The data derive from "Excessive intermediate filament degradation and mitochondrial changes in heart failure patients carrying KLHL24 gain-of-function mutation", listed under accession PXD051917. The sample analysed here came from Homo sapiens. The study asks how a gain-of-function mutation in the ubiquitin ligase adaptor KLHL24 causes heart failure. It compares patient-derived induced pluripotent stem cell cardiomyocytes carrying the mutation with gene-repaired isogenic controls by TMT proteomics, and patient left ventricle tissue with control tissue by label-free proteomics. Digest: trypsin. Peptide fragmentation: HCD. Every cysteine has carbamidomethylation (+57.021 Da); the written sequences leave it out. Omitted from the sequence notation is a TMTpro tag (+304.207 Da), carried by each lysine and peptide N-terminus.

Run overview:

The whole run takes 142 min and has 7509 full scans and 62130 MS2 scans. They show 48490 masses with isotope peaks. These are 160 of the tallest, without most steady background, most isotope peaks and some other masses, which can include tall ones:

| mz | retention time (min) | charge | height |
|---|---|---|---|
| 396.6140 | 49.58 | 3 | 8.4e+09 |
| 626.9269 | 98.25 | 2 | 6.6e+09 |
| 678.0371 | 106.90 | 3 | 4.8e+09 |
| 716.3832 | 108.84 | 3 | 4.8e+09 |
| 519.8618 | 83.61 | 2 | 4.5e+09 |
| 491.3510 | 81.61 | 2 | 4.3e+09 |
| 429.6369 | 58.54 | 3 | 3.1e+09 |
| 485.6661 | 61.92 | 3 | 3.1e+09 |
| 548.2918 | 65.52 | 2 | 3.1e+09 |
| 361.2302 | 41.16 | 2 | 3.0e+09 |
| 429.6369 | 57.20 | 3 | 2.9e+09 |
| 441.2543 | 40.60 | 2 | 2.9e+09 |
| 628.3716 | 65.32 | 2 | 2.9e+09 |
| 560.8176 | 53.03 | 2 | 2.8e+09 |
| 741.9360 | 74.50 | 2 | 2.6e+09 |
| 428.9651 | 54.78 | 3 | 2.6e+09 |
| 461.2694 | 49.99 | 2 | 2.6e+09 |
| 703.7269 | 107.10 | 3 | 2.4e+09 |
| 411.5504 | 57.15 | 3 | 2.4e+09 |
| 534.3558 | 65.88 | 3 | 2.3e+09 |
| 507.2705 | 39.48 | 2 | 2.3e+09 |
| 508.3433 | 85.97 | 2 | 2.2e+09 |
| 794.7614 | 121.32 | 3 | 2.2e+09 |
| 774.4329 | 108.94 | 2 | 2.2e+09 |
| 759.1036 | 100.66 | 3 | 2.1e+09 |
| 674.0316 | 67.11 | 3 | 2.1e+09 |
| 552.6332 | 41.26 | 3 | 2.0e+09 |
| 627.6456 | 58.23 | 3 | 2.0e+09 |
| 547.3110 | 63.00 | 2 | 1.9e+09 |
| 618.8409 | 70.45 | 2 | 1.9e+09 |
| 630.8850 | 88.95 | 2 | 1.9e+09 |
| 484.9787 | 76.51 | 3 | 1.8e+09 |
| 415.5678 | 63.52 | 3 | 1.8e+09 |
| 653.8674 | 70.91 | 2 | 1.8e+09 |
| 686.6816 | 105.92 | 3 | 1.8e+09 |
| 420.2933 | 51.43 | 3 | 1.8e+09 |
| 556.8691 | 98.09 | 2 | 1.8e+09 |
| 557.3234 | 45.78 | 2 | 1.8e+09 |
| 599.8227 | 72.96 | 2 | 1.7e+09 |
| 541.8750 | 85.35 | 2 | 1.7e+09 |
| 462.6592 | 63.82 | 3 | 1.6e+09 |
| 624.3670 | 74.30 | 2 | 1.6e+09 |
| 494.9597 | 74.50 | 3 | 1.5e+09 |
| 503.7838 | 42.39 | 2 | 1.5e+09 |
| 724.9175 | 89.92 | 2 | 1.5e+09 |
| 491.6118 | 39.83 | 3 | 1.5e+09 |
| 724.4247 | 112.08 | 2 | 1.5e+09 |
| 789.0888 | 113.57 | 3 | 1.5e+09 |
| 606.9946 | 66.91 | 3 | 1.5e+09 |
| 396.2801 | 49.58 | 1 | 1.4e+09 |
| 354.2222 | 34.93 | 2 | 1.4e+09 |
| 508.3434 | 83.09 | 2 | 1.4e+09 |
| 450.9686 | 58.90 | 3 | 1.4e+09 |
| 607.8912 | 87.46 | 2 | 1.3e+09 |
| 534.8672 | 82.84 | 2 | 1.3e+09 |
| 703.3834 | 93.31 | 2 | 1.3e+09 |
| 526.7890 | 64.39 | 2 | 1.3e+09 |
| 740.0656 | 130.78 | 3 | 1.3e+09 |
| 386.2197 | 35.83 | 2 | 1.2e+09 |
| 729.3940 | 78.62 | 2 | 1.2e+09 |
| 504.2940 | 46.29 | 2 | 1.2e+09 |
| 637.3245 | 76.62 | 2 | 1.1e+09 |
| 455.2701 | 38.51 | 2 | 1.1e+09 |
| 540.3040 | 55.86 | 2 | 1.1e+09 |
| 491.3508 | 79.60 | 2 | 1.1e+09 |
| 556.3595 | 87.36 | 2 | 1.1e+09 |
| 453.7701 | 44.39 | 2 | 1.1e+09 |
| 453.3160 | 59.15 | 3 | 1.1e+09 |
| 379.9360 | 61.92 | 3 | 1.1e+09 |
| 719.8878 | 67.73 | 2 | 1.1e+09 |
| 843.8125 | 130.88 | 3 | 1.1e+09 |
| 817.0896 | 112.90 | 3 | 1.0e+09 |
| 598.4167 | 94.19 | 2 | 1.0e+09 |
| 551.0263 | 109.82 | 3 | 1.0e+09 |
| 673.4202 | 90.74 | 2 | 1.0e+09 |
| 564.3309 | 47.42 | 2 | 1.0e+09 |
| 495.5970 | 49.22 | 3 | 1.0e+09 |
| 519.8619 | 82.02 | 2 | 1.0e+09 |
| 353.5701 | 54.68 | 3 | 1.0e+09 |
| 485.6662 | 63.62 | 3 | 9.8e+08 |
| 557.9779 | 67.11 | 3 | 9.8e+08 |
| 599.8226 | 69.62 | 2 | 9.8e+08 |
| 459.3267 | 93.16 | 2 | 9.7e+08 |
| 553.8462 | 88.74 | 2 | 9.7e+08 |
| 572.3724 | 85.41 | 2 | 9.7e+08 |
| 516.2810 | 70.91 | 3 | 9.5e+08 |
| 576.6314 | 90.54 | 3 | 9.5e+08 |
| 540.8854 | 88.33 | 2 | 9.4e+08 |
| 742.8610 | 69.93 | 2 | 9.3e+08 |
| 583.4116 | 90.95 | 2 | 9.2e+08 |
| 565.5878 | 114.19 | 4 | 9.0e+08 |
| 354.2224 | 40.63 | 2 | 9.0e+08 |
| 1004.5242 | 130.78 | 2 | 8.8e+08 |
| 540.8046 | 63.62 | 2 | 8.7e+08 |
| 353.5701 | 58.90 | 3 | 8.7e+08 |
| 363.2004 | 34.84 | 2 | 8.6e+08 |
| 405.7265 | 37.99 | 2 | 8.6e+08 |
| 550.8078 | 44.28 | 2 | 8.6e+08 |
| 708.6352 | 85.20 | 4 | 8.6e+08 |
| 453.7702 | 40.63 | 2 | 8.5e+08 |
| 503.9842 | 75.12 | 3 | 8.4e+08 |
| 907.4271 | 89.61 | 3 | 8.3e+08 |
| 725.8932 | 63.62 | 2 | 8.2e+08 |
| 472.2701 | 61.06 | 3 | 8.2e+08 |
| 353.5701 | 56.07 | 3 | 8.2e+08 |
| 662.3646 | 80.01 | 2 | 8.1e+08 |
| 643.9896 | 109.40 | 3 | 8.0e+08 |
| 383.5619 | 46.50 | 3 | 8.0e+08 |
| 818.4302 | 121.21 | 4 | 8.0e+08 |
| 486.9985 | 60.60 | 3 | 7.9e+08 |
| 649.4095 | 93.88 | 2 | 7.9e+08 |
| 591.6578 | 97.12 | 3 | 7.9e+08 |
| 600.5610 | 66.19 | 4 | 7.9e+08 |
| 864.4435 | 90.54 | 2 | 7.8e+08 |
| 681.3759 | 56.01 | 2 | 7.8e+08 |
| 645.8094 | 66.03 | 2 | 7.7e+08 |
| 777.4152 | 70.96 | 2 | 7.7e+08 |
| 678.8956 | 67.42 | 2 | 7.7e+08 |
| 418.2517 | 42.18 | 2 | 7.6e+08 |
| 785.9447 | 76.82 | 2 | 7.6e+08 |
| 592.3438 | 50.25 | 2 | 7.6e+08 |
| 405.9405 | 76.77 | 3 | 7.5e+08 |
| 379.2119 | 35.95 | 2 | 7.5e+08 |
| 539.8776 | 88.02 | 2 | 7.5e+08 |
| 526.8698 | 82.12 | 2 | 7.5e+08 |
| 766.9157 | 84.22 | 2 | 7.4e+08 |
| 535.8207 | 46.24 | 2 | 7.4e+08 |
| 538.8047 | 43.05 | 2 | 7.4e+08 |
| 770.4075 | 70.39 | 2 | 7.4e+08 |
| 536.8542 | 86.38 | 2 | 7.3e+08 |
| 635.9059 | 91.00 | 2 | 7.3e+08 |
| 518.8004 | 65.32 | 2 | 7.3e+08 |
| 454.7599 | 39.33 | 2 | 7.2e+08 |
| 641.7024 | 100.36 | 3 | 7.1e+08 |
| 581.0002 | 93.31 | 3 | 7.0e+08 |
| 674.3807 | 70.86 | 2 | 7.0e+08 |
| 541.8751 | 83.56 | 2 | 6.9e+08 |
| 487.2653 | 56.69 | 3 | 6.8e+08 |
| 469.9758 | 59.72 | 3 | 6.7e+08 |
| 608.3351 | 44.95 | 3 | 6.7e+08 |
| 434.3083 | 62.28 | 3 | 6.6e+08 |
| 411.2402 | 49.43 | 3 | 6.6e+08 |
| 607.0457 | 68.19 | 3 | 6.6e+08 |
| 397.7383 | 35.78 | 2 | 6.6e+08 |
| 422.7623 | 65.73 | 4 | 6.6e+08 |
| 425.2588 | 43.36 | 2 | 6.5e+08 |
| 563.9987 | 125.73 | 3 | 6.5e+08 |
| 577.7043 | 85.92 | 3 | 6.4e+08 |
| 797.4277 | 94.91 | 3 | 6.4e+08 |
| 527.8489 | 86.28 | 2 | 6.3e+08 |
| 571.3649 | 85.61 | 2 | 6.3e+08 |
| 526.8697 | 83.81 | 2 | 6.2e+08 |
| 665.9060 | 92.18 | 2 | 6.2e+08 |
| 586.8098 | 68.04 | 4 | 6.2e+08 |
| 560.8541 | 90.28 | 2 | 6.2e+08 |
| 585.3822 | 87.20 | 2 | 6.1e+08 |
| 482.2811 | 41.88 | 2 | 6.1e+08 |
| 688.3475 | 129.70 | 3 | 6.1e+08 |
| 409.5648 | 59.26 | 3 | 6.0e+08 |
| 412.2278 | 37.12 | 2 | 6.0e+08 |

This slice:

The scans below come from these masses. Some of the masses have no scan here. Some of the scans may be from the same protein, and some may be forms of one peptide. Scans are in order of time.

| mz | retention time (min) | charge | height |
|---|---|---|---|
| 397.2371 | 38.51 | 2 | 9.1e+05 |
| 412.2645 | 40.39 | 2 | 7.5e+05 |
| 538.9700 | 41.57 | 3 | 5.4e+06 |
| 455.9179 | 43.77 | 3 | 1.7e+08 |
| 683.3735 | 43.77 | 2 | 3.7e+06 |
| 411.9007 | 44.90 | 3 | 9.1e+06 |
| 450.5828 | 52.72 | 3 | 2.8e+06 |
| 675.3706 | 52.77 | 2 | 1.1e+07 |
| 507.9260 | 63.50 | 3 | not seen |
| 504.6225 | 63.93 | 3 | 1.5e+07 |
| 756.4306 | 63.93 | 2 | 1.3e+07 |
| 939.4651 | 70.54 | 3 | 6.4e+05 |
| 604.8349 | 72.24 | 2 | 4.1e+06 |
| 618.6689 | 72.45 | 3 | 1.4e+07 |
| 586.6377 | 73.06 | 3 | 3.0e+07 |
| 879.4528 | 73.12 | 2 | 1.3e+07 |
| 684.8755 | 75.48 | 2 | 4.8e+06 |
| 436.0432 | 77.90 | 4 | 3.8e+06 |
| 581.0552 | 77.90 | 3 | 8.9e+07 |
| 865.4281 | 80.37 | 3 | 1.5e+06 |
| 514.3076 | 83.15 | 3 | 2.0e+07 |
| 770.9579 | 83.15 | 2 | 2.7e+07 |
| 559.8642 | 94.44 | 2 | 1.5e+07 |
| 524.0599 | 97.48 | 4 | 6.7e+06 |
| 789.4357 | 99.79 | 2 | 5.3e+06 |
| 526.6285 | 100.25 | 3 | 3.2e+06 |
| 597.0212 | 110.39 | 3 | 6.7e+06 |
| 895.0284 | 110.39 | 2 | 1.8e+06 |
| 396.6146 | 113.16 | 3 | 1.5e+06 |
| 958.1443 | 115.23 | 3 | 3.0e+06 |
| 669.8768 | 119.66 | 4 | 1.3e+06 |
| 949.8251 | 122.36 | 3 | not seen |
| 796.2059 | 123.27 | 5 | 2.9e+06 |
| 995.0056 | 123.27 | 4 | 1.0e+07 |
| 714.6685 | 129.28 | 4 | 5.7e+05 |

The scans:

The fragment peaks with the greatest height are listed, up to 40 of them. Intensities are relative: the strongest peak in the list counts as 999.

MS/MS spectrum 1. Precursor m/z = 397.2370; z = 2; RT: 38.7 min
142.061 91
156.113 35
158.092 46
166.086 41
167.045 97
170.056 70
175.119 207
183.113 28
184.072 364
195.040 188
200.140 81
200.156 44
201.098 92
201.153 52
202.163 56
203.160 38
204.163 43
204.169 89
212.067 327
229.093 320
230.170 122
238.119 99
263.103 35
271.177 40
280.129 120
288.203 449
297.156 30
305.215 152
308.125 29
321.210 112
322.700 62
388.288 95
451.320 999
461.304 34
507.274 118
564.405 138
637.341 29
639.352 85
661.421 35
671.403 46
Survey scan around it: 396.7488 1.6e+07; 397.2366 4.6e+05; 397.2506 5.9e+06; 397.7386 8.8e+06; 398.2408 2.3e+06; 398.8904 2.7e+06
Leading candidate: none found

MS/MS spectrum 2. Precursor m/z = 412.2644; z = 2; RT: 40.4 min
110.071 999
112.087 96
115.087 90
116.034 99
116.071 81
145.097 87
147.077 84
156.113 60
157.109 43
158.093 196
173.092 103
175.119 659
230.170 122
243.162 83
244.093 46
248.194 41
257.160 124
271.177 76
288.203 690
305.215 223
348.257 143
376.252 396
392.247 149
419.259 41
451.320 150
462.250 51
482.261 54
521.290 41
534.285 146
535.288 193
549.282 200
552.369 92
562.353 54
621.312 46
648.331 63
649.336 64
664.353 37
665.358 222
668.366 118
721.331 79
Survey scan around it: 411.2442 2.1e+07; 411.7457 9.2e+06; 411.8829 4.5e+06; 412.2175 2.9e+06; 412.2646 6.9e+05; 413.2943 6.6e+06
Leading candidate: unidentified

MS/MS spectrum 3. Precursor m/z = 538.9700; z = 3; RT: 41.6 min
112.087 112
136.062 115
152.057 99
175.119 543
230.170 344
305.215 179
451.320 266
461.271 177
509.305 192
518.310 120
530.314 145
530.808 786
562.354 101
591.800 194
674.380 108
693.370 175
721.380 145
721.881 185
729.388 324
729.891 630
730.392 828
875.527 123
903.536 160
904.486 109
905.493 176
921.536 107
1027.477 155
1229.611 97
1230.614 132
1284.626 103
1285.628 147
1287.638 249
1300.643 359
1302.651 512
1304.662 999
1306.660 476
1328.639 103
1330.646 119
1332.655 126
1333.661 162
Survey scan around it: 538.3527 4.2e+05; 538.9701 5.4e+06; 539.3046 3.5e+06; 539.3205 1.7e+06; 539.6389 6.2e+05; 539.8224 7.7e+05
Leading candidate: TRESEEQK (probable, 90%)
Protein: Glutamate dehydrogenase 1, mitochondrial (GLUD1, P00367)
Peak labels:
| m/z | ion |
|---|---|
| 451.320 | y1 |
| 562.354 | b2 |
| 674.380 | b3-NH3 |
| 112.087 | R-NH3 immonium |
| 305.215 | cleaved tag |

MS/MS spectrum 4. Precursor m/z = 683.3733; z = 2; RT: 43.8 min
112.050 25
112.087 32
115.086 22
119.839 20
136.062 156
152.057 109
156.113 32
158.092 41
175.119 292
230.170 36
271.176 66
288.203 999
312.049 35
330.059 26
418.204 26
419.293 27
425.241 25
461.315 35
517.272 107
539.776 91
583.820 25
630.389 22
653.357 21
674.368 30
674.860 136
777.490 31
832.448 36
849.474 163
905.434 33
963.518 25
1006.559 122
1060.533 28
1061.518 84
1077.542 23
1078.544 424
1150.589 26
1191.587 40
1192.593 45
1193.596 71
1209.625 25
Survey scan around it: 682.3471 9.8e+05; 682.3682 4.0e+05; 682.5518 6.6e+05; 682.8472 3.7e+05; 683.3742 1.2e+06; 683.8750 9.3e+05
Leading candidate: RSVSDNDIR (confident, 99%)
Protein: Transitional endoplasmic reticulum ATPase (VCP, P55072)
Peak labels:
| m/z | ion |
|---|---|
| 175.119 | y1 |
| 288.203 | y2 |
| 517.272 | y4 |
| 905.434 | y8 |
| 461.315 | b1 |
| 849.474 | b5 |
| 425.241 | b5 2+ |
| 963.518 | b6 |
| 1078.544 | b7 |
| 539.776 | b7 2+ |
| 158.092 | y1-NH3 |
| 271.176 | y2-NH3 |
| 630.389 | b3-NH3 |
| 832.448 | b5-NH3 |
| 1060.533 | b7-H2O |
| 1061.518 | b7-NH3 |
| 674.368 | precursor-H2O 2+ |
| 674.860 | precursor-NH3 2+ |
| 112.087 | R-NH3 immonium |

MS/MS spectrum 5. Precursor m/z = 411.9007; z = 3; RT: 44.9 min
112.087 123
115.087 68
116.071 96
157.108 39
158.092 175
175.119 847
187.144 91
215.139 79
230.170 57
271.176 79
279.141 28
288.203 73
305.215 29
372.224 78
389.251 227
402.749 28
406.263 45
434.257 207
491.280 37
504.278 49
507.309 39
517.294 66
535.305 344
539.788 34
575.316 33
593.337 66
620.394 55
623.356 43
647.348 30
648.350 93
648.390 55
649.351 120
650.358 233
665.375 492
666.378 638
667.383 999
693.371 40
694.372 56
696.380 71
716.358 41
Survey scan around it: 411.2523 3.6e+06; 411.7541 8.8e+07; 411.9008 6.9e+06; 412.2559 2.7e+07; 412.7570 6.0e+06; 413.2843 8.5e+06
Leading candidate: GRPDISER (probable, 90%)
Protein: Disabled homolog 2-interacting protein (DAB2IP, Q5VWQ8)
Peak labels:
| m/z | ion |
|---|---|
| 175.119 | y1 |
| 504.278 | y4 |
| 716.358 | y6 |
| 157.108 | y1-H2O |
| 158.092 | y1-NH3 |
| 112.087 | R-NH3 immonium |
| 305.215 | cleaved tag |

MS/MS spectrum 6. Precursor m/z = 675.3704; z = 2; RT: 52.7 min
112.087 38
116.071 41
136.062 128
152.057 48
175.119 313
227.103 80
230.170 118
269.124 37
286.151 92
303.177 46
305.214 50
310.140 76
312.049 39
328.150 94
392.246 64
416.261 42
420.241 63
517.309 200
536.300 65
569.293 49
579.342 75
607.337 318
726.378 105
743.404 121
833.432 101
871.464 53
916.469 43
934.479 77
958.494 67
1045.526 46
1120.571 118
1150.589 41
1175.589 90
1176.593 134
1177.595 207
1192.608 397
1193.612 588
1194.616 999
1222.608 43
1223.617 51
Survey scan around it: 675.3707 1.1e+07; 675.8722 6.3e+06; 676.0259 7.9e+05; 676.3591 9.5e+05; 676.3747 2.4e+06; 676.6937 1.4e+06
Leading candidate: SSGAPETLQR (confident, 99%)
Protein: Threonine--tRNA ligase, mitochondrial (TARS2, Q9BW92)
Peak labels:
| m/z | ion |
|---|---|
| 175.119 | y1 |
| 303.177 | y2 |
| 416.261 | y3 |
| 517.309 | y4 |
| 743.404 | y6 |
| 871.464 | y8 |
| 958.494 | y9 |
| 392.246 | b1 |
| 536.300 | b3 |
| 607.337 | b4 |
| 833.432 | b6 |
| 934.479 | b7 |
| 286.151 | y2-NH3 |
| 726.378 | y6-NH3 |
| 916.469 | b7-H2O |
| 579.342 | a4 |
| 310.140 | int(PET-H2O) |
| 328.150 | int(PET) |
| 569.293 | int(PETLQ) |
| 112.087 | R-NH3 immonium |
| 305.214 | cleaved tag |

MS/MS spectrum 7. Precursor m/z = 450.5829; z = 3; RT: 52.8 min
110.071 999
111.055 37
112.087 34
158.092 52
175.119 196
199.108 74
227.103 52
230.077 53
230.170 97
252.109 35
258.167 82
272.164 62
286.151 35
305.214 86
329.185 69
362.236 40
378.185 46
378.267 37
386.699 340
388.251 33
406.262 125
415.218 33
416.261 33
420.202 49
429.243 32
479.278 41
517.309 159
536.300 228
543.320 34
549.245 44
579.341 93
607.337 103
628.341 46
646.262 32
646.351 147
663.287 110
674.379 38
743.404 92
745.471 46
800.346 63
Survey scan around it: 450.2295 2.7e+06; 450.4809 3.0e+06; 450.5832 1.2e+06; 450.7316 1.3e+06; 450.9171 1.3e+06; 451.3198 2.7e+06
The same neutral mass as scan 6, at another charge and at about the same time. The peaks in common include that scan's b3, b4, y1, y3, y4 and y6.
Leading candidate: SSGAPETLQR (confident, 99%)
Protein: Threonine--tRNA ligase, mitochondrial (TARS2, Q9BW92)
Peak labels:
| m/z | ion |
|---|---|
| 175.119 | y1 |
| 416.261 | y3 |
| 517.309 | y4 |
| 646.351 | y5 |
| 743.404 | y6 |
| 479.278 | b2 |
| 536.300 | b3 |
| 607.337 | b4 |
| 158.092 | y1-NH3 |
| 286.151 | y2-NH3 |
| 628.341 | y5-H2O |
| 579.341 | a4 |
| 112.087 | R-NH3 immonium |
| 305.214 | cleaved tag |

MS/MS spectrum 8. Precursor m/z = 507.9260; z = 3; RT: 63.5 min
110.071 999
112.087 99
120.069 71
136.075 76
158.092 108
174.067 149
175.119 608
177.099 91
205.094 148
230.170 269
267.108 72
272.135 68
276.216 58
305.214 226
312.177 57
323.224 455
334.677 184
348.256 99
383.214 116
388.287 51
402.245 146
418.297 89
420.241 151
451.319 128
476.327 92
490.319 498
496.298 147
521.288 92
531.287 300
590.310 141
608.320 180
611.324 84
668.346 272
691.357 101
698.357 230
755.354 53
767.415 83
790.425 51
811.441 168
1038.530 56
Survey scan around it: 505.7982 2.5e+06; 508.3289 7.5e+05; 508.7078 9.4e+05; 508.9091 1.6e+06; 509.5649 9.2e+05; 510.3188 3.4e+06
Leading candidate: DTSM[+15.9949]VHELNR (confident, 99%)
Protein: Protein transport protein Sec61 subunit alpha isoform 2 (SEC61A2, Q9H9S3)
Peak labels:
| m/z | ion |
|---|---|
| 175.119 | y1 |
| 402.245 | y3 |
| 531.287 | y4 |
| 668.346 | y5 |
| 334.677 | y5 2+ |
| 767.415 | y6 |
| 420.241 | b1 |
| 521.288 | b2 |
| 608.320 | b3 |
| 755.354 | b4 |
| 158.092 | y1-NH3 |
| 272.135 | y2-NH3 |
| 1038.530 | y9-CH4SO |
| 590.310 | b3-H2O |
| 691.357 | b4-CH4SO |
| 790.425 | b5-CH4SO |
| 267.108 | int(HE) |
| 110.071 | H immonium |
| 112.087 | R-NH3 immonium |
| 305.214 | cleaved tag |

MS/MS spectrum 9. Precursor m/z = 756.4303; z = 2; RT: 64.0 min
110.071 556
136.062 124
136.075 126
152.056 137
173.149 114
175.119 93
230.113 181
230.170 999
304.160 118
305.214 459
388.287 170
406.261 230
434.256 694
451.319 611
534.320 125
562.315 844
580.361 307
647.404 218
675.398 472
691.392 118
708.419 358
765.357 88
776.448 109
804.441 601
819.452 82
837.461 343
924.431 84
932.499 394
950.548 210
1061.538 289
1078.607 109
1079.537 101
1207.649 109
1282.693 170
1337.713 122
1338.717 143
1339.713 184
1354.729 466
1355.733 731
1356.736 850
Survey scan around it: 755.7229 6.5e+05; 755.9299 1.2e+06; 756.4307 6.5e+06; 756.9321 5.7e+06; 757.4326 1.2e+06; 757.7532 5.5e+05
Leading candidate: EQLEQEK (confident, 99%)
Protein: Eukaryotic translation initiation factor 4 gamma 2 (EIF4G2, P78344)
Peak labels:
| m/z | ion |
|---|---|
| 451.319 | y1 |
| 580.361 | y2 |
| 708.419 | y3 |
| 837.461 | y4 |
| 950.548 | y5 |
| 1078.607 | y6 |
| 434.256 | b1 |
| 562.315 | b2 |
| 675.398 | b3 |
| 804.441 | b4 |
| 932.499 | b5 |
| 1061.538 | b6 |
| 691.392 | y3-NH3 |
| 819.452 | y4-H2O |
| 406.261 | a1 |
| 534.320 | a2 |
| 647.404 | a3 |
| 776.448 | a4 |
| 305.214 | cleaved tag |

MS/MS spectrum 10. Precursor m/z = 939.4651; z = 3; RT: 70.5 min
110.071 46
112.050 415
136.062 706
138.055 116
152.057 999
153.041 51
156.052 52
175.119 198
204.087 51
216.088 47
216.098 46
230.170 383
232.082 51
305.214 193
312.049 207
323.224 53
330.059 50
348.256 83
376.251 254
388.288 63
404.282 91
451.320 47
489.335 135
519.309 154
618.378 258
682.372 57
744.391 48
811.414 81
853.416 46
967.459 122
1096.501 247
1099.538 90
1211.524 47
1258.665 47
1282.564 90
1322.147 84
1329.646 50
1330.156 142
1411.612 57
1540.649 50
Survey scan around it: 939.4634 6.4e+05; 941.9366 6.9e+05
Leading candidate: VDYESQSTDTQNFSSESKR (probable, 90%)
Protein: Insulin-like growth factor-binding protein 3 (IGFBP3, P17936)
Peak labels:
| m/z | ion |
|---|---|
| 175.119 | y1 |
| 1258.665 | y8 |
| 744.391 | y10 2+ |
| 404.282 | b1 |
| 519.309 | b2 |
| 682.372 | b3 |
| 811.414 | b4 |
| 1096.501 | b7-NH3 |
| 305.214 | cleaved tag |
Looks chimeric with: AIEPQKEEADENYNSVNTR [z=3] - b2 489.335, b3 618.378, y7 853.416, y8 967.459, y10 1211.524, y11 1282.564, y12 1411.612, y13 1540.649

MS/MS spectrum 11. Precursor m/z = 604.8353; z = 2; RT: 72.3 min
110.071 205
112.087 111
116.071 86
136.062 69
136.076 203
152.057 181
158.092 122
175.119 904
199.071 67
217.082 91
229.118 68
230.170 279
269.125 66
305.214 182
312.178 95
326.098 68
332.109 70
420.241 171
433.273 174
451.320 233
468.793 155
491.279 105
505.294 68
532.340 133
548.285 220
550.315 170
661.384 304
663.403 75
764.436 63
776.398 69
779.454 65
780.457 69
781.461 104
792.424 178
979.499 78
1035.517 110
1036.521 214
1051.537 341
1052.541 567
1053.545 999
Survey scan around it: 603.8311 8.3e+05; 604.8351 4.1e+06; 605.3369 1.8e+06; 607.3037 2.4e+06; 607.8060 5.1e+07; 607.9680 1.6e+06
Leading candidate: QVEMLER (confident, 99%)
Protein: IQ motif and SEC7 domain-containing protein 1 (IQSEC1, Q6DN90)
Peak labels:
| m/z | ion |
|---|---|
| 175.119 | y1 |
| 548.285 | y4 |
| 776.398 | y6 |
| 433.273 | b1 |
| 532.340 | b2 |
| 661.384 | b3 |
| 792.424 | b4 |
| 158.092 | y1-NH3 |
| 112.087 | R-NH3 immonium |
| 305.214 | cleaved tag |

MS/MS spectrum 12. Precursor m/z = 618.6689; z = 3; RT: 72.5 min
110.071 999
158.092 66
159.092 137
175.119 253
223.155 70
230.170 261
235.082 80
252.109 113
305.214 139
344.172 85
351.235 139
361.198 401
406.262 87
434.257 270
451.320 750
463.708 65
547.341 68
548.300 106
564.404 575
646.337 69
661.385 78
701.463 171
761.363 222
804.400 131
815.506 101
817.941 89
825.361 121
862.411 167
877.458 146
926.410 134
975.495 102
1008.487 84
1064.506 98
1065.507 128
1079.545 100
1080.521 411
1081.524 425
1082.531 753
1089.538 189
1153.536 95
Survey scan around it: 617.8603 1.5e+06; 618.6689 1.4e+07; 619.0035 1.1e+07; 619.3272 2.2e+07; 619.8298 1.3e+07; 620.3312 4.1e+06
Leading candidate: EM[+15.9949]EDTLNHLK (confident, 99%)
Protein: Insulin-like growth factor-binding protein 3 (IGFBP3, P17936)
Peak labels:
| m/z | ion |
|---|---|
| 451.320 | y1 |
| 564.404 | y2 |
| 701.463 | y3 |
| 351.235 | y3 2+ |
| 815.506 | y4 |
| 434.257 | b1 |
| 825.361 | b4 |
| 926.410 | b5 |
| 1153.536 | b7 |
| 646.337 | b3-CH4SO |
| 761.363 | b4-CH4SO |
| 862.411 | b5-CH4SO |
| 975.495 | b6-CH4SO |
| 1089.538 | b7-CH4SO |
| 406.262 | a1 |
| 252.109 | int(NH) |
| 110.071 | H immonium |
| 305.214 | cleaved tag |

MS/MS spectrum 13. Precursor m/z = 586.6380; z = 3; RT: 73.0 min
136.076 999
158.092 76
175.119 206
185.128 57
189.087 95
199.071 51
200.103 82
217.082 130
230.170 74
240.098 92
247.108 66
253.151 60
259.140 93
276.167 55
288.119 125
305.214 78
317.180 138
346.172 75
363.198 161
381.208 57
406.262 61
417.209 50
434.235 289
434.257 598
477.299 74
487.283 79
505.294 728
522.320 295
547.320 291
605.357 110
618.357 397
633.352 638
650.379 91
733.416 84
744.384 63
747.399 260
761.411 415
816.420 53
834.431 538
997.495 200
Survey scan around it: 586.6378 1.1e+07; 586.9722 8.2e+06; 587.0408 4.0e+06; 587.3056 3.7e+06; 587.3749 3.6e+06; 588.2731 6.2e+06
Leading candidate: EAQQYSEALASTR (confident, 99%)
Protein: Golgi-associated plant pathogenesis-related protein 1 (GLIPR2, Q9H4G4)
Peak labels:
| m/z | ion |
|---|---|
| 175.119 | y1 |
| 276.167 | y2 |
| 363.198 | y3 |
| 434.235 | y4 |
| 547.320 | y5 |
| 618.357 | y6 |
| 747.399 | y7 |
| 834.431 | y8 |
| 997.495 | y9 |
| 434.257 | b1 |
| 505.294 | b2 |
| 633.352 | b3 |
| 761.411 | b4 |
| 158.092 | y1-NH3 |
| 259.140 | y2-NH3 |
| 346.172 | y3-NH3 |
| 417.209 | y4-NH3 |
| 816.420 | y8-H2O |
| 487.283 | b2-H2O |
| 744.384 | b4-NH3 |
| 406.262 | a1 |
| 477.299 | a2 |
| 605.357 | a3 |
| 733.416 | a4 |
| 185.128 | int(AL) |
| 189.087 | int(ST) |
| 199.071 | int(SE-H2O) |
| 200.103 | int(AQ) |
| 217.082 | int(SE) |
| 288.119 | int(SEA) |
| 136.076 | Y immonium |
| 305.214 | cleaved tag |

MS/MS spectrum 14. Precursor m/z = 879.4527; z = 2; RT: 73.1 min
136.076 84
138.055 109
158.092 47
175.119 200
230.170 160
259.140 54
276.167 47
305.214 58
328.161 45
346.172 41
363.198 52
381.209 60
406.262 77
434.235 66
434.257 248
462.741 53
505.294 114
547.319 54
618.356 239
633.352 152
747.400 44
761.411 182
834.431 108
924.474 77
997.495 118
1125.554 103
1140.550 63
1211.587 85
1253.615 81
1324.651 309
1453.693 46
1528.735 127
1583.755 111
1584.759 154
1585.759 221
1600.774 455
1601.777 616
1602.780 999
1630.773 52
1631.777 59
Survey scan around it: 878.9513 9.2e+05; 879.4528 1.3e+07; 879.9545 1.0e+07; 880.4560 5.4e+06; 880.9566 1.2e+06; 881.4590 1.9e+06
Same neutral mass as scan 13, in a different charge state and at about the same time. Shared peaks include scan 13's y2, y3, y4, y5, y6, y7, y8 and y9.
Leading candidate: EAQQYSEALASTR (confident, 99%)
Protein: Golgi-associated plant pathogenesis-related protein 1 (GLIPR2, Q9H4G4)
Peak labels:
| m/z | ion |
|---|---|
| 175.119 | y1 |
| 276.167 | y2 |
| 363.198 | y3 |
| 434.235 | y4 |
| 547.319 | y5 |
| 618.356 | y6 |
| 747.400 | y7 |
| 834.431 | y8 |
| 997.495 | y9 |
| 1125.554 | y10 |
| 1253.615 | y11 |
| 434.257 | b1 |
| 505.294 | b2 |
| 633.352 | b3 |
| 761.411 | b4 |
| 924.474 | b5 |
| 1140.550 | b7 |
| 1211.587 | b8 |
| 158.092 | y1-NH3 |
| 259.140 | y2-NH3 |
| 346.172 | y3-NH3 |
| 406.262 | a1 |
| 328.161 | int(AQQ) |
| 136.076 | Y immonium |
| 305.214 | cleaved tag |

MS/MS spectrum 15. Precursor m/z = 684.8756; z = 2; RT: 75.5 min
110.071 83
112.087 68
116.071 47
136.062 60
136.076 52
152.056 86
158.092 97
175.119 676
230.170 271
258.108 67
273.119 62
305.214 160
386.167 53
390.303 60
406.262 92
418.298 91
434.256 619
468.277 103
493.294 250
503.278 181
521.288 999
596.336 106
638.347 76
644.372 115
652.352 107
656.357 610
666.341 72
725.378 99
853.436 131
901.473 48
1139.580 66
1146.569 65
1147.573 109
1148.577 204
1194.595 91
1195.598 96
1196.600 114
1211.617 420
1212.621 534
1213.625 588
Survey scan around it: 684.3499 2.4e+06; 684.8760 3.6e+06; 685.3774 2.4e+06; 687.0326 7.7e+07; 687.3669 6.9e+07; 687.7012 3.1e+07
Leading candidate: YQEQLLDR (confident, 99%)
Protein: Charged multivesicular body protein 6 (CHMP6, Q96FZ7)
Peak labels:
| m/z | ion |
|---|---|
| 175.119 | y1 |
| 644.372 | y5 |
| 901.473 | y7 |
| 468.277 | b1 |
| 596.336 | b2 |
| 725.378 | b3 |
| 853.436 | b4 |
| 158.092 | y1-NH3 |
| 273.119 | y2-NH3 |
| 112.087 | R-NH3 immonium |
| 136.076 | Y immonium |
| 305.214 | cleaved tag |

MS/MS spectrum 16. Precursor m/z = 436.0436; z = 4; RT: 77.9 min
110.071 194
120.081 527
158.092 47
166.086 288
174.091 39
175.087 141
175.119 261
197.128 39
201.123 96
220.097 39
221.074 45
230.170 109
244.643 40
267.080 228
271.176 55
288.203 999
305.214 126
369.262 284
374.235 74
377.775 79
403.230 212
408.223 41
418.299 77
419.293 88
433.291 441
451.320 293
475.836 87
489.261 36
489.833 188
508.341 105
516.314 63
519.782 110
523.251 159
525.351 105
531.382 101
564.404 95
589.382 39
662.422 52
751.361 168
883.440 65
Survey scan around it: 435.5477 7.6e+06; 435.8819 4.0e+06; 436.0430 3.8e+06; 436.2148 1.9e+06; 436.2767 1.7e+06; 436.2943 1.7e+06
Leading candidate: KQLAQIK (probable, 90%) or KQIAQIK (unlikely, 10%)
Protein: Transitional endoplasmic reticulum ATPase (VCP, P55072) (or a close relative)
Peak labels (top candidate):
| m/z | ion |
|---|---|
| 451.320 | y1 |
| 564.404 | y2 |
| 369.262 | b1 2+ |
| 433.291 | b2 2+ |
| 489.833 | b3 2+ |
| 525.351 | b4 2+ |
| 589.382 | b5 2+ |
| 305.214 | cleaved tag |

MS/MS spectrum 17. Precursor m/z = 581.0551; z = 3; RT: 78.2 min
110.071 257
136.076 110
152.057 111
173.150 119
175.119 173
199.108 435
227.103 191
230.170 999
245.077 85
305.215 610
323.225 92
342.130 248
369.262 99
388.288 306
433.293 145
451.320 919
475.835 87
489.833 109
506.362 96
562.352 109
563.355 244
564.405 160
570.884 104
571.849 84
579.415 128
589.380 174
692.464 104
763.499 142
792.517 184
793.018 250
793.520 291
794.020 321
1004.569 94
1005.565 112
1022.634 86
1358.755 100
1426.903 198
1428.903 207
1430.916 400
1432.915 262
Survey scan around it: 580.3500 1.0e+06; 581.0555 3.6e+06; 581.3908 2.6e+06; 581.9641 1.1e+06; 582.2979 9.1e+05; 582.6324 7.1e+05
Same neutral mass as scan 16, at another charge and at about the same time. Recurring here: that scan's b1 2+, b2 2+, b3 2+, b5 2+, y1 and y2.
Leading candidate: KQLAQIK (probable, 90%) or KQIAQIK (unlikely, 10%)
Protein: Transitional endoplasmic reticulum ATPase (VCP, P55072) (or a close relative)
Peak labels (top candidate):
| m/z | ion |
|---|---|
| 451.320 | y1 |
| 564.405 | y2 |
| 692.464 | y3 |
| 763.499 | y4 |
| 369.262 | b1 2+ |
| 433.293 | b2 2+ |
| 489.833 | b3 2+ |
| 589.380 | b5 2+ |
| 305.215 | cleaved tag |

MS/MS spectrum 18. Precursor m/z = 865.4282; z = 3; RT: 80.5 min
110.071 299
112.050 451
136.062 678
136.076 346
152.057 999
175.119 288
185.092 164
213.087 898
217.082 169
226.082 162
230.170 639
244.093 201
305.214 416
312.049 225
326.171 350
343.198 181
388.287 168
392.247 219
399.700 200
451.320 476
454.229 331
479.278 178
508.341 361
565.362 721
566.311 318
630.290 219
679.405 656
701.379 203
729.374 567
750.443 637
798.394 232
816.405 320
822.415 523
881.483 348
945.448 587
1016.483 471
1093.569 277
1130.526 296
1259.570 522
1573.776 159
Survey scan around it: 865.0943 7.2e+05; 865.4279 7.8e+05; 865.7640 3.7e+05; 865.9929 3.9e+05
Leading candidate: SSSYSEANEPDLQMANGGK with an M+1 precursor (confident, 99%)
Protein: Disabled homolog 2-interacting protein (DAB2IP, Q5VWQ8)
Peak labels:
| m/z | ion |
|---|---|
| 451.320 | y1 |
| 508.341 | y2 |
| 565.362 | y3 |
| 679.405 | y4 |
| 750.443 | y5 |
| 881.483 | y6 |
| 392.247 | b1 |
| 479.278 | b2 |
| 566.311 | b3 |
| 729.374 | b4 |
| 816.405 | b5 |
| 945.448 | b6 |
| 1016.483 | b7 |
| 1130.526 | b8 |
| 1259.570 | b9 |
| 798.394 | b5-H2O |
| 701.379 | a4 |
| 185.092 | int(PD-CO) |
| 213.087 | int(PD) |
| 217.082 | int(SE) |
| 226.082 | int(NE-H2O) |
| 244.093 | int(NE) |
| 326.171 | int(PDL) |
| 454.229 | int(PDLQ) |
| 136.076 | Y immonium |
| 305.214 | cleaved tag |

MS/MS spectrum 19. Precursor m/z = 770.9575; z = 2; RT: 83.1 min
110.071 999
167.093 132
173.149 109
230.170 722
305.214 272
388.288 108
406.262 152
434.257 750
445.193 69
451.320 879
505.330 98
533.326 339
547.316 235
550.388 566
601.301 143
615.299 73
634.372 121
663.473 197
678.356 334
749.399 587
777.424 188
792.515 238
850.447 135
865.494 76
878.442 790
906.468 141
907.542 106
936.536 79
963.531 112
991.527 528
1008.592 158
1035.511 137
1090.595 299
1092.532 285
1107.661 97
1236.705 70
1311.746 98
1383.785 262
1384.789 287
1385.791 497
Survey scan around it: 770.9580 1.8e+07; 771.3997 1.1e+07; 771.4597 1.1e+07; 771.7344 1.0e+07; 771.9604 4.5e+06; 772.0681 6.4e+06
Leading candidate: EVTDEIVK (confident, 99%)
Protein: Tryptophan--tRNA ligase, cytoplasmic (WARS1, P23381)
Peak labels:
| m/z | ion |
|---|---|
| 451.320 | y1 |
| 550.388 | y2 |
| 663.473 | y3 |
| 792.515 | y4 |
| 907.542 | y5 |
| 1008.592 | y6 |
| 1107.661 | y7 |
| 434.257 | b1 |
| 533.326 | b2 |
| 634.372 | b3 |
| 749.399 | b4 |
| 878.442 | b5 |
| 991.527 | b6 |
| 1090.595 | b7 |
| 406.262 | a1 |
| 505.330 | a2 |
| 850.447 | a5 |
| 963.531 | a6 |
| 445.193 | int(VTDE) |
| 305.214 | cleaved tag |
Looks chimeric with: GNAMVEEGHFAAEDVK [z=3] - b3 547.316, b4 678.356, b5 777.424, y5 865.494, b6 906.468, y6 936.536, b7 1035.511, b8 1092.532

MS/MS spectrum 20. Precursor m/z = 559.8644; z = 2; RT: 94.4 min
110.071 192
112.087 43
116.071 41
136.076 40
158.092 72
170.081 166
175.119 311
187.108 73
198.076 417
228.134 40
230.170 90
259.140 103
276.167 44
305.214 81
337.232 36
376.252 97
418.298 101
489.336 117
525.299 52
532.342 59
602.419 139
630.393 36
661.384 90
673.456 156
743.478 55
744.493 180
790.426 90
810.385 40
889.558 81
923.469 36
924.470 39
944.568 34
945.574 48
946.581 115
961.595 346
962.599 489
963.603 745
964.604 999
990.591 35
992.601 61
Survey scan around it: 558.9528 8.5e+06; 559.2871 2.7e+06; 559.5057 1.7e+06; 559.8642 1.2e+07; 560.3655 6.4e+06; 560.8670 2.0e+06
Leading candidate: ALLAAVTR (confident, 99%)
Protein: Catenin alpha-3 (CTNNA3, Q9UI47)
Peak labels:
| m/z | ion |
|---|---|
| 175.119 | y1 |
| 276.167 | y2 |
| 630.393 | y6 |
| 743.478 | y7 |
| 376.252 | b1 |
| 489.336 | b2 |
| 602.419 | b3 |
| 673.456 | b4 |
| 744.493 | b5 |
| 158.092 | y1-NH3 |
| 259.140 | y2-NH3 |
| 112.087 | R-NH3 immonium |
| 305.214 | cleaved tag |

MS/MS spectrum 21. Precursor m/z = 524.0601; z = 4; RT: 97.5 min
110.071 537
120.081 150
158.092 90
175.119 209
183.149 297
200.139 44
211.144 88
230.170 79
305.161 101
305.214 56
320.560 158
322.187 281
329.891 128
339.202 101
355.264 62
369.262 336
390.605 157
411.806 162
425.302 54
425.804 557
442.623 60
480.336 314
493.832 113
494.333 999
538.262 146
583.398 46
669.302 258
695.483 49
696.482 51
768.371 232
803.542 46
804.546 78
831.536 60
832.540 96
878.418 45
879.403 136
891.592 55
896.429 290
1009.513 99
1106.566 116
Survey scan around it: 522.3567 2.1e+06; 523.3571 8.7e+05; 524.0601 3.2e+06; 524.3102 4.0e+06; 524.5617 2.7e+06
Leading candidate: KIHPLQVMSEFR (confident, 99%)
Protein: Catenin alpha-3 (CTNNA3, Q9UI47)
Peak labels:
| m/z | ion |
|---|---|
| 175.119 | y1 |
| 322.187 | y2 |
| 538.262 | y4 |
| 669.302 | y5 |
| 768.371 | y6 |
| 896.429 | y7 |
| 1009.513 | y8 |
| 1106.566 | y9 |
| 369.262 | b1 2+ |
| 425.804 | b2 2+ |
| 494.333 | b3 2+ |
| 329.891 | b3 3+ |
| 442.623 | b6 3+ |
| 158.092 | y1-NH3 |
| 305.161 | y2-NH3 |
| 878.418 | y7-H2O |
| 879.403 | y7-NH3 |
| 183.149 | int(PL-CO) |
| 211.144 | int(PL) |
| 339.202 | int(PLQ) |
| 110.071 | H immonium |
| 120.081 | F immonium |
| 305.214 | cleaved tag |

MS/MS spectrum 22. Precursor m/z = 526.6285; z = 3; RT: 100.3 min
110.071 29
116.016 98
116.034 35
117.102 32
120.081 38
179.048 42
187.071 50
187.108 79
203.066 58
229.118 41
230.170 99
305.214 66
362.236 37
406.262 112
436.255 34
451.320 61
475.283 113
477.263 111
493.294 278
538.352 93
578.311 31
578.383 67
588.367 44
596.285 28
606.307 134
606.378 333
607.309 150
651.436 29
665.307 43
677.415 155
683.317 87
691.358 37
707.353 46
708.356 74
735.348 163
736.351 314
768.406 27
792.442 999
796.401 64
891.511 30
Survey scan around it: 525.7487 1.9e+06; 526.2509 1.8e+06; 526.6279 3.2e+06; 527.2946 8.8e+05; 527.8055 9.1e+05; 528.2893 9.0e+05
Leading candidate: MCSLMLSK (probable, 90%)
Protein: Eukaryotic translation initiation factor 4 gamma 2 (EIF4G2, P78344)
Peak labels:
| m/z | ion |
|---|---|
| 451.320 | y1 |
| 538.352 | y2 |
| 651.436 | y3 |
| 436.255 | b1 |
| 596.285 | b2 |
| 683.317 | b3 |
| 796.401 | b4 |
| 665.307 | b3-H2O |
| 768.406 | a4 |
| 305.214 | cleaved tag |

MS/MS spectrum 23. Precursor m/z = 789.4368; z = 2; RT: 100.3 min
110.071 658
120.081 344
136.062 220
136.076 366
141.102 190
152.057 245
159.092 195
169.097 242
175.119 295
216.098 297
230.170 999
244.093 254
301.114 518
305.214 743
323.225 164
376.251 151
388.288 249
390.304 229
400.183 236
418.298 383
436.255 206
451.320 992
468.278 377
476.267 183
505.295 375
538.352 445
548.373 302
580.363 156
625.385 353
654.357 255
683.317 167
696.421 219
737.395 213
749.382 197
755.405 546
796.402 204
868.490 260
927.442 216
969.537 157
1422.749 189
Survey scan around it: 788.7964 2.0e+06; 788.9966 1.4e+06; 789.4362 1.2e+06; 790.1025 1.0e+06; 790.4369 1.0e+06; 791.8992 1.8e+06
The same neutral mass as scan 22, at another charge and at about the same time. Shared peaks include that scan's b1, b3, b4, y1 and y2.
Leading candidate: MCSLMLSK (confident, 99%)
Protein: Eukaryotic translation initiation factor 4 gamma 2 (EIF4G2, P78344)
Peak labels:
| m/z | ion |
|---|---|
| 451.320 | y1 |
| 538.352 | y2 |
| 436.255 | b1 |
| 683.317 | b3 |
| 796.402 | b4 |
| 927.442 | b5 |
| 305.214 | cleaved tag |

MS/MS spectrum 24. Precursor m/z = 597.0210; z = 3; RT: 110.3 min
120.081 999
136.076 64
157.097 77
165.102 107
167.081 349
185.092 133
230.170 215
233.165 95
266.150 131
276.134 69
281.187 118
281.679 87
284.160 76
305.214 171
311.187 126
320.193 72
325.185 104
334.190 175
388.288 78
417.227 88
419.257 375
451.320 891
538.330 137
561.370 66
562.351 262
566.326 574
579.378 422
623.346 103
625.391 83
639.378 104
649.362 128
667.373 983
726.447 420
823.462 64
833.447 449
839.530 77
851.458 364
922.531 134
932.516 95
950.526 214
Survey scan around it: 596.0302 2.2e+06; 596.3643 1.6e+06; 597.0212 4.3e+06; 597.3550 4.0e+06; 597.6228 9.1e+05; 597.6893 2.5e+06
Leading candidate: NFTPSVIFQK (confident, 99%)
Protein: AP-3 complex subunit beta-1 (AP3B1, O00203)
Peak labels:
| m/z | ion |
|---|---|
| 451.320 | y1 |
| 579.378 | y2 |
| 726.447 | y3 |
| 839.530 | y4 |
| 419.257 | b1 |
| 566.326 | b2 |
| 667.373 | b3 |
| 851.458 | b5 |
| 950.526 | b6 |
| 561.370 | y2-H2O |
| 562.351 | y2-NH3 |
| 281.679 | y2-NH3 2+ |
| 649.362 | b3-H2O |
| 833.447 | b5-H2O |
| 932.516 | b6-H2O |
| 538.330 | a2 |
| 639.378 | a3 |
| 823.462 | a5 |
| 922.531 | a6 |
| 157.097 | int(PS-CO) |
| 167.081 | int(PS-H2O) |
| 185.092 | int(PS) |
| 266.150 | int(PSV-H2O) |
| 276.134 | int(FQ) |
| 284.160 | int(PSV) |
| 120.081 | F immonium |
| 305.214 | cleaved tag |

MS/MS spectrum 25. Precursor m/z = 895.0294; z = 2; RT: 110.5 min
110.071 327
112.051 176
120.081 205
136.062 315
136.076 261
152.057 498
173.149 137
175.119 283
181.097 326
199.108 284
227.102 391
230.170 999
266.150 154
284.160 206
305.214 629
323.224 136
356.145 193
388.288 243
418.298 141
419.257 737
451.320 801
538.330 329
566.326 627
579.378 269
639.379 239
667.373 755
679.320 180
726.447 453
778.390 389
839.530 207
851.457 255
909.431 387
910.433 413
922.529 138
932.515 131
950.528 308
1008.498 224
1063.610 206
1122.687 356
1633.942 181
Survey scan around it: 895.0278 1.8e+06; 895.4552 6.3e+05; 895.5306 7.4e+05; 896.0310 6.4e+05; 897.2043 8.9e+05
The same neutral mass as scan 24, in a different charge state and at about the same time. Shared peaks include that scan's b2, b3, b5, b6, y1, y2, y3 and y4.
Leading candidate: NFTPSVIFQK (confident, 99%)
Protein: AP-3 complex subunit beta-1 (AP3B1, O00203)
Peak labels:
| m/z | ion |
|---|---|
| 451.320 | y1 |
| 579.378 | y2 |
| 726.447 | y3 |
| 839.530 | y4 |
| 1122.687 | y7 |
| 419.257 | b1 |
| 566.326 | b2 |
| 667.373 | b3 |
| 851.457 | b5 |
| 950.528 | b6 |
| 1063.610 | b7 |
| 932.515 | b6-H2O |
| 538.330 | a2 |
| 639.379 | a3 |
| 922.529 | a6 |
| 181.097 | int(TP-H2O) |
| 199.108 | int(TP) |
| 266.150 | int(PSV-H2O) |
| 284.160 | int(PSV) |
| 120.081 | F immonium |
| 305.214 | cleaved tag |

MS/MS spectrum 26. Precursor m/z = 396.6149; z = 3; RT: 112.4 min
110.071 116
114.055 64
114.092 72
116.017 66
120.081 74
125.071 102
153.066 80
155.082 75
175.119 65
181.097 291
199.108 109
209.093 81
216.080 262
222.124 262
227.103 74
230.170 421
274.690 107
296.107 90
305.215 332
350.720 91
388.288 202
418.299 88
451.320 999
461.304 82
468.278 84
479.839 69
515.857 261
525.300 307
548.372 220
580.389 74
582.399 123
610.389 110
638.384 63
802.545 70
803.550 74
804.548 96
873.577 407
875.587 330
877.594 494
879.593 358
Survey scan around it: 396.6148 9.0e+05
Leading candidate: none found

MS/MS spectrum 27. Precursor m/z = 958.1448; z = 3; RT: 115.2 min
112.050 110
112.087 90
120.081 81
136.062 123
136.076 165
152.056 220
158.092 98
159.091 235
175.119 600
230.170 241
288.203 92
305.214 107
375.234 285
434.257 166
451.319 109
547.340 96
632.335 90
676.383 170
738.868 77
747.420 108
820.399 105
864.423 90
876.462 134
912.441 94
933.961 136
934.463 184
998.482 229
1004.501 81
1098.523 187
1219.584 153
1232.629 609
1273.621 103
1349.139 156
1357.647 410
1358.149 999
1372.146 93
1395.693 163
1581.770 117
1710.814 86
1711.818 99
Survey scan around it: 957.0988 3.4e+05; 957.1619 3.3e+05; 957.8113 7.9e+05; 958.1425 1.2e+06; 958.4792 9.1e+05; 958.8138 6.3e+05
Leading candidate: no confident match

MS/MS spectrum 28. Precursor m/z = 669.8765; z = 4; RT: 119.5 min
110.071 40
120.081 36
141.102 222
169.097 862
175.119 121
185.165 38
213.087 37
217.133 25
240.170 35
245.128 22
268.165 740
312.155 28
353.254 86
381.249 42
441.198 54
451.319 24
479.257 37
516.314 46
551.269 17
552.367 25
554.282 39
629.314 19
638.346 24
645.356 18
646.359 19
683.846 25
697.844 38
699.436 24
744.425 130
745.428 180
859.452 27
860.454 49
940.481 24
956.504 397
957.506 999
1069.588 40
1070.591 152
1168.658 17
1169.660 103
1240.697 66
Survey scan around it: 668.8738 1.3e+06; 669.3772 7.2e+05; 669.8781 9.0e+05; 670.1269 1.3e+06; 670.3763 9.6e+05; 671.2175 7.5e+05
Leading candidate: GPSSEAMHVGHLIPFIFTK (probable, 90%)
Protein: Tryptophan--tRNA ligase, cytoplasmic (WARS1, P23381)
Peak labels:
| m/z | ion |
|---|---|
| 451.319 | y1 |
| 552.367 | y2 |
| 699.436 | y3 |
| 551.269 | b8 2+ |
| 629.314 | b10 2+ |
| 697.844 | b11 2+ |
| 859.452 | b14 2+ |
| 110.071 | H immonium |
| 120.081 | F immonium |

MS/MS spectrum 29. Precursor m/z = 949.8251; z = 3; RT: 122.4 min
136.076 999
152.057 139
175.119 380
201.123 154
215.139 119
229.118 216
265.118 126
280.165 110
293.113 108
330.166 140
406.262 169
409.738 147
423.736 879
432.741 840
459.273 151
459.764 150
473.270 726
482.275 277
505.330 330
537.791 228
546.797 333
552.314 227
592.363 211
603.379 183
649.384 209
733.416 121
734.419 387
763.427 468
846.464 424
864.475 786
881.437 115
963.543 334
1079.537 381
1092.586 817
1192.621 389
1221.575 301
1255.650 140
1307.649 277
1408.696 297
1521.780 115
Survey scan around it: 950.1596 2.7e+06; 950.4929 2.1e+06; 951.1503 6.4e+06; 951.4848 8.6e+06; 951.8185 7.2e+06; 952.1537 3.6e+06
Leading candidate: TVSGNTVEYALTDLEPATEYTLR (confident, 99%)
Protein: Tenascin (TNC, P24821)
Peak labels:
| m/z | ion |
|---|---|
| 175.119 | y1 |
| 552.314 | y4 |
| 1079.537 | y9 |
| 1192.621 | y10 |
| 1307.649 | y11 |
| 1408.696 | y12 |
| 1521.780 | y13 |
| 406.262 | b1 |
| 505.330 | b2 |
| 592.363 | b3 |
| 649.384 | b4 |
| 763.427 | b5 |
| 864.475 | b6 |
| 963.543 | b7 |
| 1092.586 | b8 |
| 1255.650 | b9 |
| 846.464 | b6-H2O |
| 201.123 | int(TV) |
| 215.139 | int(LT) |
| 229.118 | int(VE) |
| 265.118 | int(YT) |
| 293.113 | int(EY) |
| 330.166 | int(TVE) |
| 136.076 | Y immonium |

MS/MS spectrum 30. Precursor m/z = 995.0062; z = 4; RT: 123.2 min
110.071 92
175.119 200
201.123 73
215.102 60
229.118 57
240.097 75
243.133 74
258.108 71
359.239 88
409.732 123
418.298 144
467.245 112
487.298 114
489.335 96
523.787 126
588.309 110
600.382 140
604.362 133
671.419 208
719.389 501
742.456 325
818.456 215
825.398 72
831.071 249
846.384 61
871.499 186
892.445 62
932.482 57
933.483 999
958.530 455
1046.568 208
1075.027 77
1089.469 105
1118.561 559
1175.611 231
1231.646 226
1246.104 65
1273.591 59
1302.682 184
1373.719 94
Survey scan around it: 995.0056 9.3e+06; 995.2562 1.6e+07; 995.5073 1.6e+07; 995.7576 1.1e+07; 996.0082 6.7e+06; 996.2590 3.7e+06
Leading candidate: LADDVDLEQVANETHGHVGADLAALCSEAALQAIR (confident, 99%)
Protein: Transitional endoplasmic reticulum ATPase (VCP, P55072)
Peak labels:
| m/z | ion |
|---|---|
| 175.119 | y1 |
| 359.239 | y3 |
| 487.298 | y4 |
| 600.382 | y5 |
| 671.419 | y6 |
| 742.456 | y7 |
| 871.499 | y8 |
| 958.530 | y9 |
| 1118.561 | y10 |
| 1231.646 | y11 |
| 1302.682 | y12 |
| 1373.719 | y13 |
| 418.298 | b1 |
| 489.335 | b2 |
| 604.362 | b3 |
| 719.389 | b4 |
| 818.456 | b5 |
| 933.483 | b6 |
| 1046.568 | b7 |
| 1175.611 | b8 |
| 1075.027 | b17 2+ |
| 1246.104 | b21 2+ |
| 831.071 | b21 3+ |
| 892.445 | b23 3+ |
| 201.123 | int(DL-CO) |
| 215.102 | int(DV) |
| 229.118 | int(DL) |
| 240.097 | int(EQ-H2O) |
| 243.133 | int(LE) |
| 258.108 | int(EQ) |
| 110.071 | H immonium |

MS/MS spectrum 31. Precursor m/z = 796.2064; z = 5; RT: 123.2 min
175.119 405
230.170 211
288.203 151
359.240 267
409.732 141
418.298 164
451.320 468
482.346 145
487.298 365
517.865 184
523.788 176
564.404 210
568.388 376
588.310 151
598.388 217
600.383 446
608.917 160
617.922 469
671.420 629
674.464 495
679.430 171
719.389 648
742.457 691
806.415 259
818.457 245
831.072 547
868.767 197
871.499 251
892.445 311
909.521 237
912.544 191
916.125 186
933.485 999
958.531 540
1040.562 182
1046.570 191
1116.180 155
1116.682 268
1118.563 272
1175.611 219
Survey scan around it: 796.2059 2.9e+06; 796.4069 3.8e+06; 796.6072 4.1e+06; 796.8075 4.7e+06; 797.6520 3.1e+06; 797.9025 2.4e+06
The same neutral mass as scan 30, at another charge and at about the same time. Recurring here: scan 30's y3, y4, y5, y6, y7, y8, y9 and y10.
Leading candidate: LADDVDLEQVANETHGHVGADLAALCSEAALQAIR (confident, 99%)
Protein: Transitional endoplasmic reticulum ATPase (VCP, P55072)
Peak labels:
| m/z | ion |
|---|---|
| 175.119 | y1 |
| 288.203 | y2 |
| 359.240 | y3 |
| 487.298 | y4 |
| 600.383 | y5 |
| 671.420 | y6 |
| 742.457 | y7 |
| 871.499 | y8 |
| 958.531 | y9 |
| 1118.563 | y10 |
| 418.298 | b1 |
| 719.389 | b4 |
| 818.457 | b5 |
| 933.485 | b6 |
| 1046.570 | b7 |
| 1175.611 | b8 |
| 831.072 | b21 3+ |
| 868.767 | b22 3+ |
| 892.445 | b23 3+ |
| 916.125 | b24 3+ |

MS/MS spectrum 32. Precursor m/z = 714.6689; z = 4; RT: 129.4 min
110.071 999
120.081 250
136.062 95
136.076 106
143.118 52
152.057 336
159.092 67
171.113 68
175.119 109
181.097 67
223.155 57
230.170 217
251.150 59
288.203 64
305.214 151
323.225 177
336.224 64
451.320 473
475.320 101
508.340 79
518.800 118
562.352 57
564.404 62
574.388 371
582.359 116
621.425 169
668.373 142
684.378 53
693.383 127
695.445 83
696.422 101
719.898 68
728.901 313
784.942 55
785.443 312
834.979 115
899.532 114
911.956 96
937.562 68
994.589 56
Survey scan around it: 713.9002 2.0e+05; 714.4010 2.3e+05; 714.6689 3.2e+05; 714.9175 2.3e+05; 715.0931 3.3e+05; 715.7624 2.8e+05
Leading candidate: TKEEMASALVHILQSTGK (probable, 90%)
Protein: Disabled homolog 2-interacting protein (DAB2IP, Q5VWQ8)
Peak labels:
| m/z | ion |
|---|---|
| 451.320 | y1 |
| 508.340 | y2 |
| 696.422 | y4 |
| 937.562 | y6 |
| 693.383 | b7 2+ |
| 728.901 | b8 2+ |
| 785.443 | b9 2+ |
| 834.979 | b10 2+ |
| 684.378 | b7-H2O 2+ |
| 719.898 | b8-H2O 2+ |
| 223.155 | int(HI-CO) |
| 251.150 | int(HI) |
| 562.352 | int(KE) |
| 110.071 | H immonium |
| 305.214 | cleaved tag |
Looks chimeric with: GLVPPMHLADILMK [z=3] - b2 475.320, b3 574.388, y2 582.359, y3 695.445, b6 899.532, y6 994.589

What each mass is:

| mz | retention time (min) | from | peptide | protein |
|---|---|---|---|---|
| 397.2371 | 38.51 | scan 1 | unlabelled | - |
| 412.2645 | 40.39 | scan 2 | unlabelled | - |
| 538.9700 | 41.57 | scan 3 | TRESEEQK | GLUD1 |
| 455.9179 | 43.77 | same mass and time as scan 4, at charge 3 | RSVSDNDIR | VCP |
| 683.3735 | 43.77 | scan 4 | RSVSDNDIR | VCP |
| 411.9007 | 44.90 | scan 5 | GRPDISER | DAB2IP |
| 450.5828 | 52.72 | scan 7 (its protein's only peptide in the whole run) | SSGAPETLQR | TARS2 (rests on one peptide) |
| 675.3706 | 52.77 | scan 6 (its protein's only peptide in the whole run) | SSGAPETLQR | TARS2 (rests on one peptide) |
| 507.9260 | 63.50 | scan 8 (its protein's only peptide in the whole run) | DTSM[+15.9949]VHELNR | SEC61A2 (rests on one peptide) |
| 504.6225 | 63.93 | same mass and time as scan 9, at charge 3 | EQLEQEK | EIF4G2 |
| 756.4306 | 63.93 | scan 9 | EQLEQEK | EIF4G2 |
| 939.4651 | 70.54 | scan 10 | VDYESQSTDTQNFSSESKR | IGFBP3 |
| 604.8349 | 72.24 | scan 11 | QVEMLER | IQSEC1 |
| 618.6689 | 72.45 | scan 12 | EM[+15.9949]EDTLNHLK | IGFBP3 |
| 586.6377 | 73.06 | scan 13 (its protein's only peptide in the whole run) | EAQQYSEALASTR | GLIPR2 (rests on one peptide) |
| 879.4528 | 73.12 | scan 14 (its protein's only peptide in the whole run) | EAQQYSEALASTR | GLIPR2 (rests on one peptide) |
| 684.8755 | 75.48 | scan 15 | YQEQLLDR | CHMP6 |
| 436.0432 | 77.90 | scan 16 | KQLAQIK | VCP (or a close relative) |
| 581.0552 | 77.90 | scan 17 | KQLAQIK | VCP (or a close relative) |
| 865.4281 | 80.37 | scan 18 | SSSYSEANEPDLQMANGGK with an M+1 precursor | DAB2IP |
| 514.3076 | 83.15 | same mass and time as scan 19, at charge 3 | EVTDEIVK | WARS1 |
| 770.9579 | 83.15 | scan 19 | EVTDEIVK | WARS1 |
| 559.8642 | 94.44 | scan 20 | ALLAAVTR | CTNNA3 |
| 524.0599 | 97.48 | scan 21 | KIHPLQVMSEFR | CTNNA3 |
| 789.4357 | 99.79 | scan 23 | MCSLMLSK | EIF4G2 |
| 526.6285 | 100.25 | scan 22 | MCSLMLSK | EIF4G2 |
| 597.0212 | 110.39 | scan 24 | NFTPSVIFQK | AP3B1 |
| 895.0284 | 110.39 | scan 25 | NFTPSVIFQK | AP3B1 |
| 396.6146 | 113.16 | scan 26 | unlabelled | - |
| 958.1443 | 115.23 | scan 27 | unlabelled | - |
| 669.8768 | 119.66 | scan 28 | GPSSEAMHVGHLIPFIFTK | WARS1 |
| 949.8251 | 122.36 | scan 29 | TVSGNTVEYALTDLEPATEYTLR | TNC |
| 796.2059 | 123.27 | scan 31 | LADDVDLEQVANETHGHVGADLAALCSEAALQAIR | VCP |
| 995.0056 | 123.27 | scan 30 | LADDVDLEQVANETHGHVGADLAALCSEAALQAIR | VCP |
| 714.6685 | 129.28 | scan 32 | TKEEMASALVHILQSTGK | DAB2IP |

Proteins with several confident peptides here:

- Scans 4, 16, 17, 30 and 31: 3 peptides of Transitional endoplasmic reticulum ATPase (VCP, P55072). These scans cover residues 211-217, 390-424 and 745-753 of its 806 residues. 1 of the peptides could also come from a close relative.
- Scans 5, 18 and 32: 3 peptides of Disabled homolog 2-interacting protein (DAB2IP, Q5VWQ8). These scans cover residues 371-388, 508-515 and 726-744 of its 1189 residues.
- Scans 9, 22 and 23: 2 peptides of Eukaryotic translation initiation factor 4 gamma 2 (EIF4G2, P78344). These scans cover residues 281-288 and 800-806 of its 907 residues.
- Scans 10 and 12: 2 peptides of Insulin-like growth factor-binding protein 3 (IGFBP3, P17936). These scans cover residues 188-206 and 216-225 of its 291 residues.
- Scans 19 and 28: 2 peptides of Tryptophan--tRNA ligase, cytoplasmic (WARS1, P23381). These scans cover residues 163-181 and 451-458 of its 471 residues.
- Scans 20 and 21: 2 peptides of Catenin alpha-3 (CTNNA3, Q9UI47). These scans cover residues 127-134 and 879-890 of its 895 residues.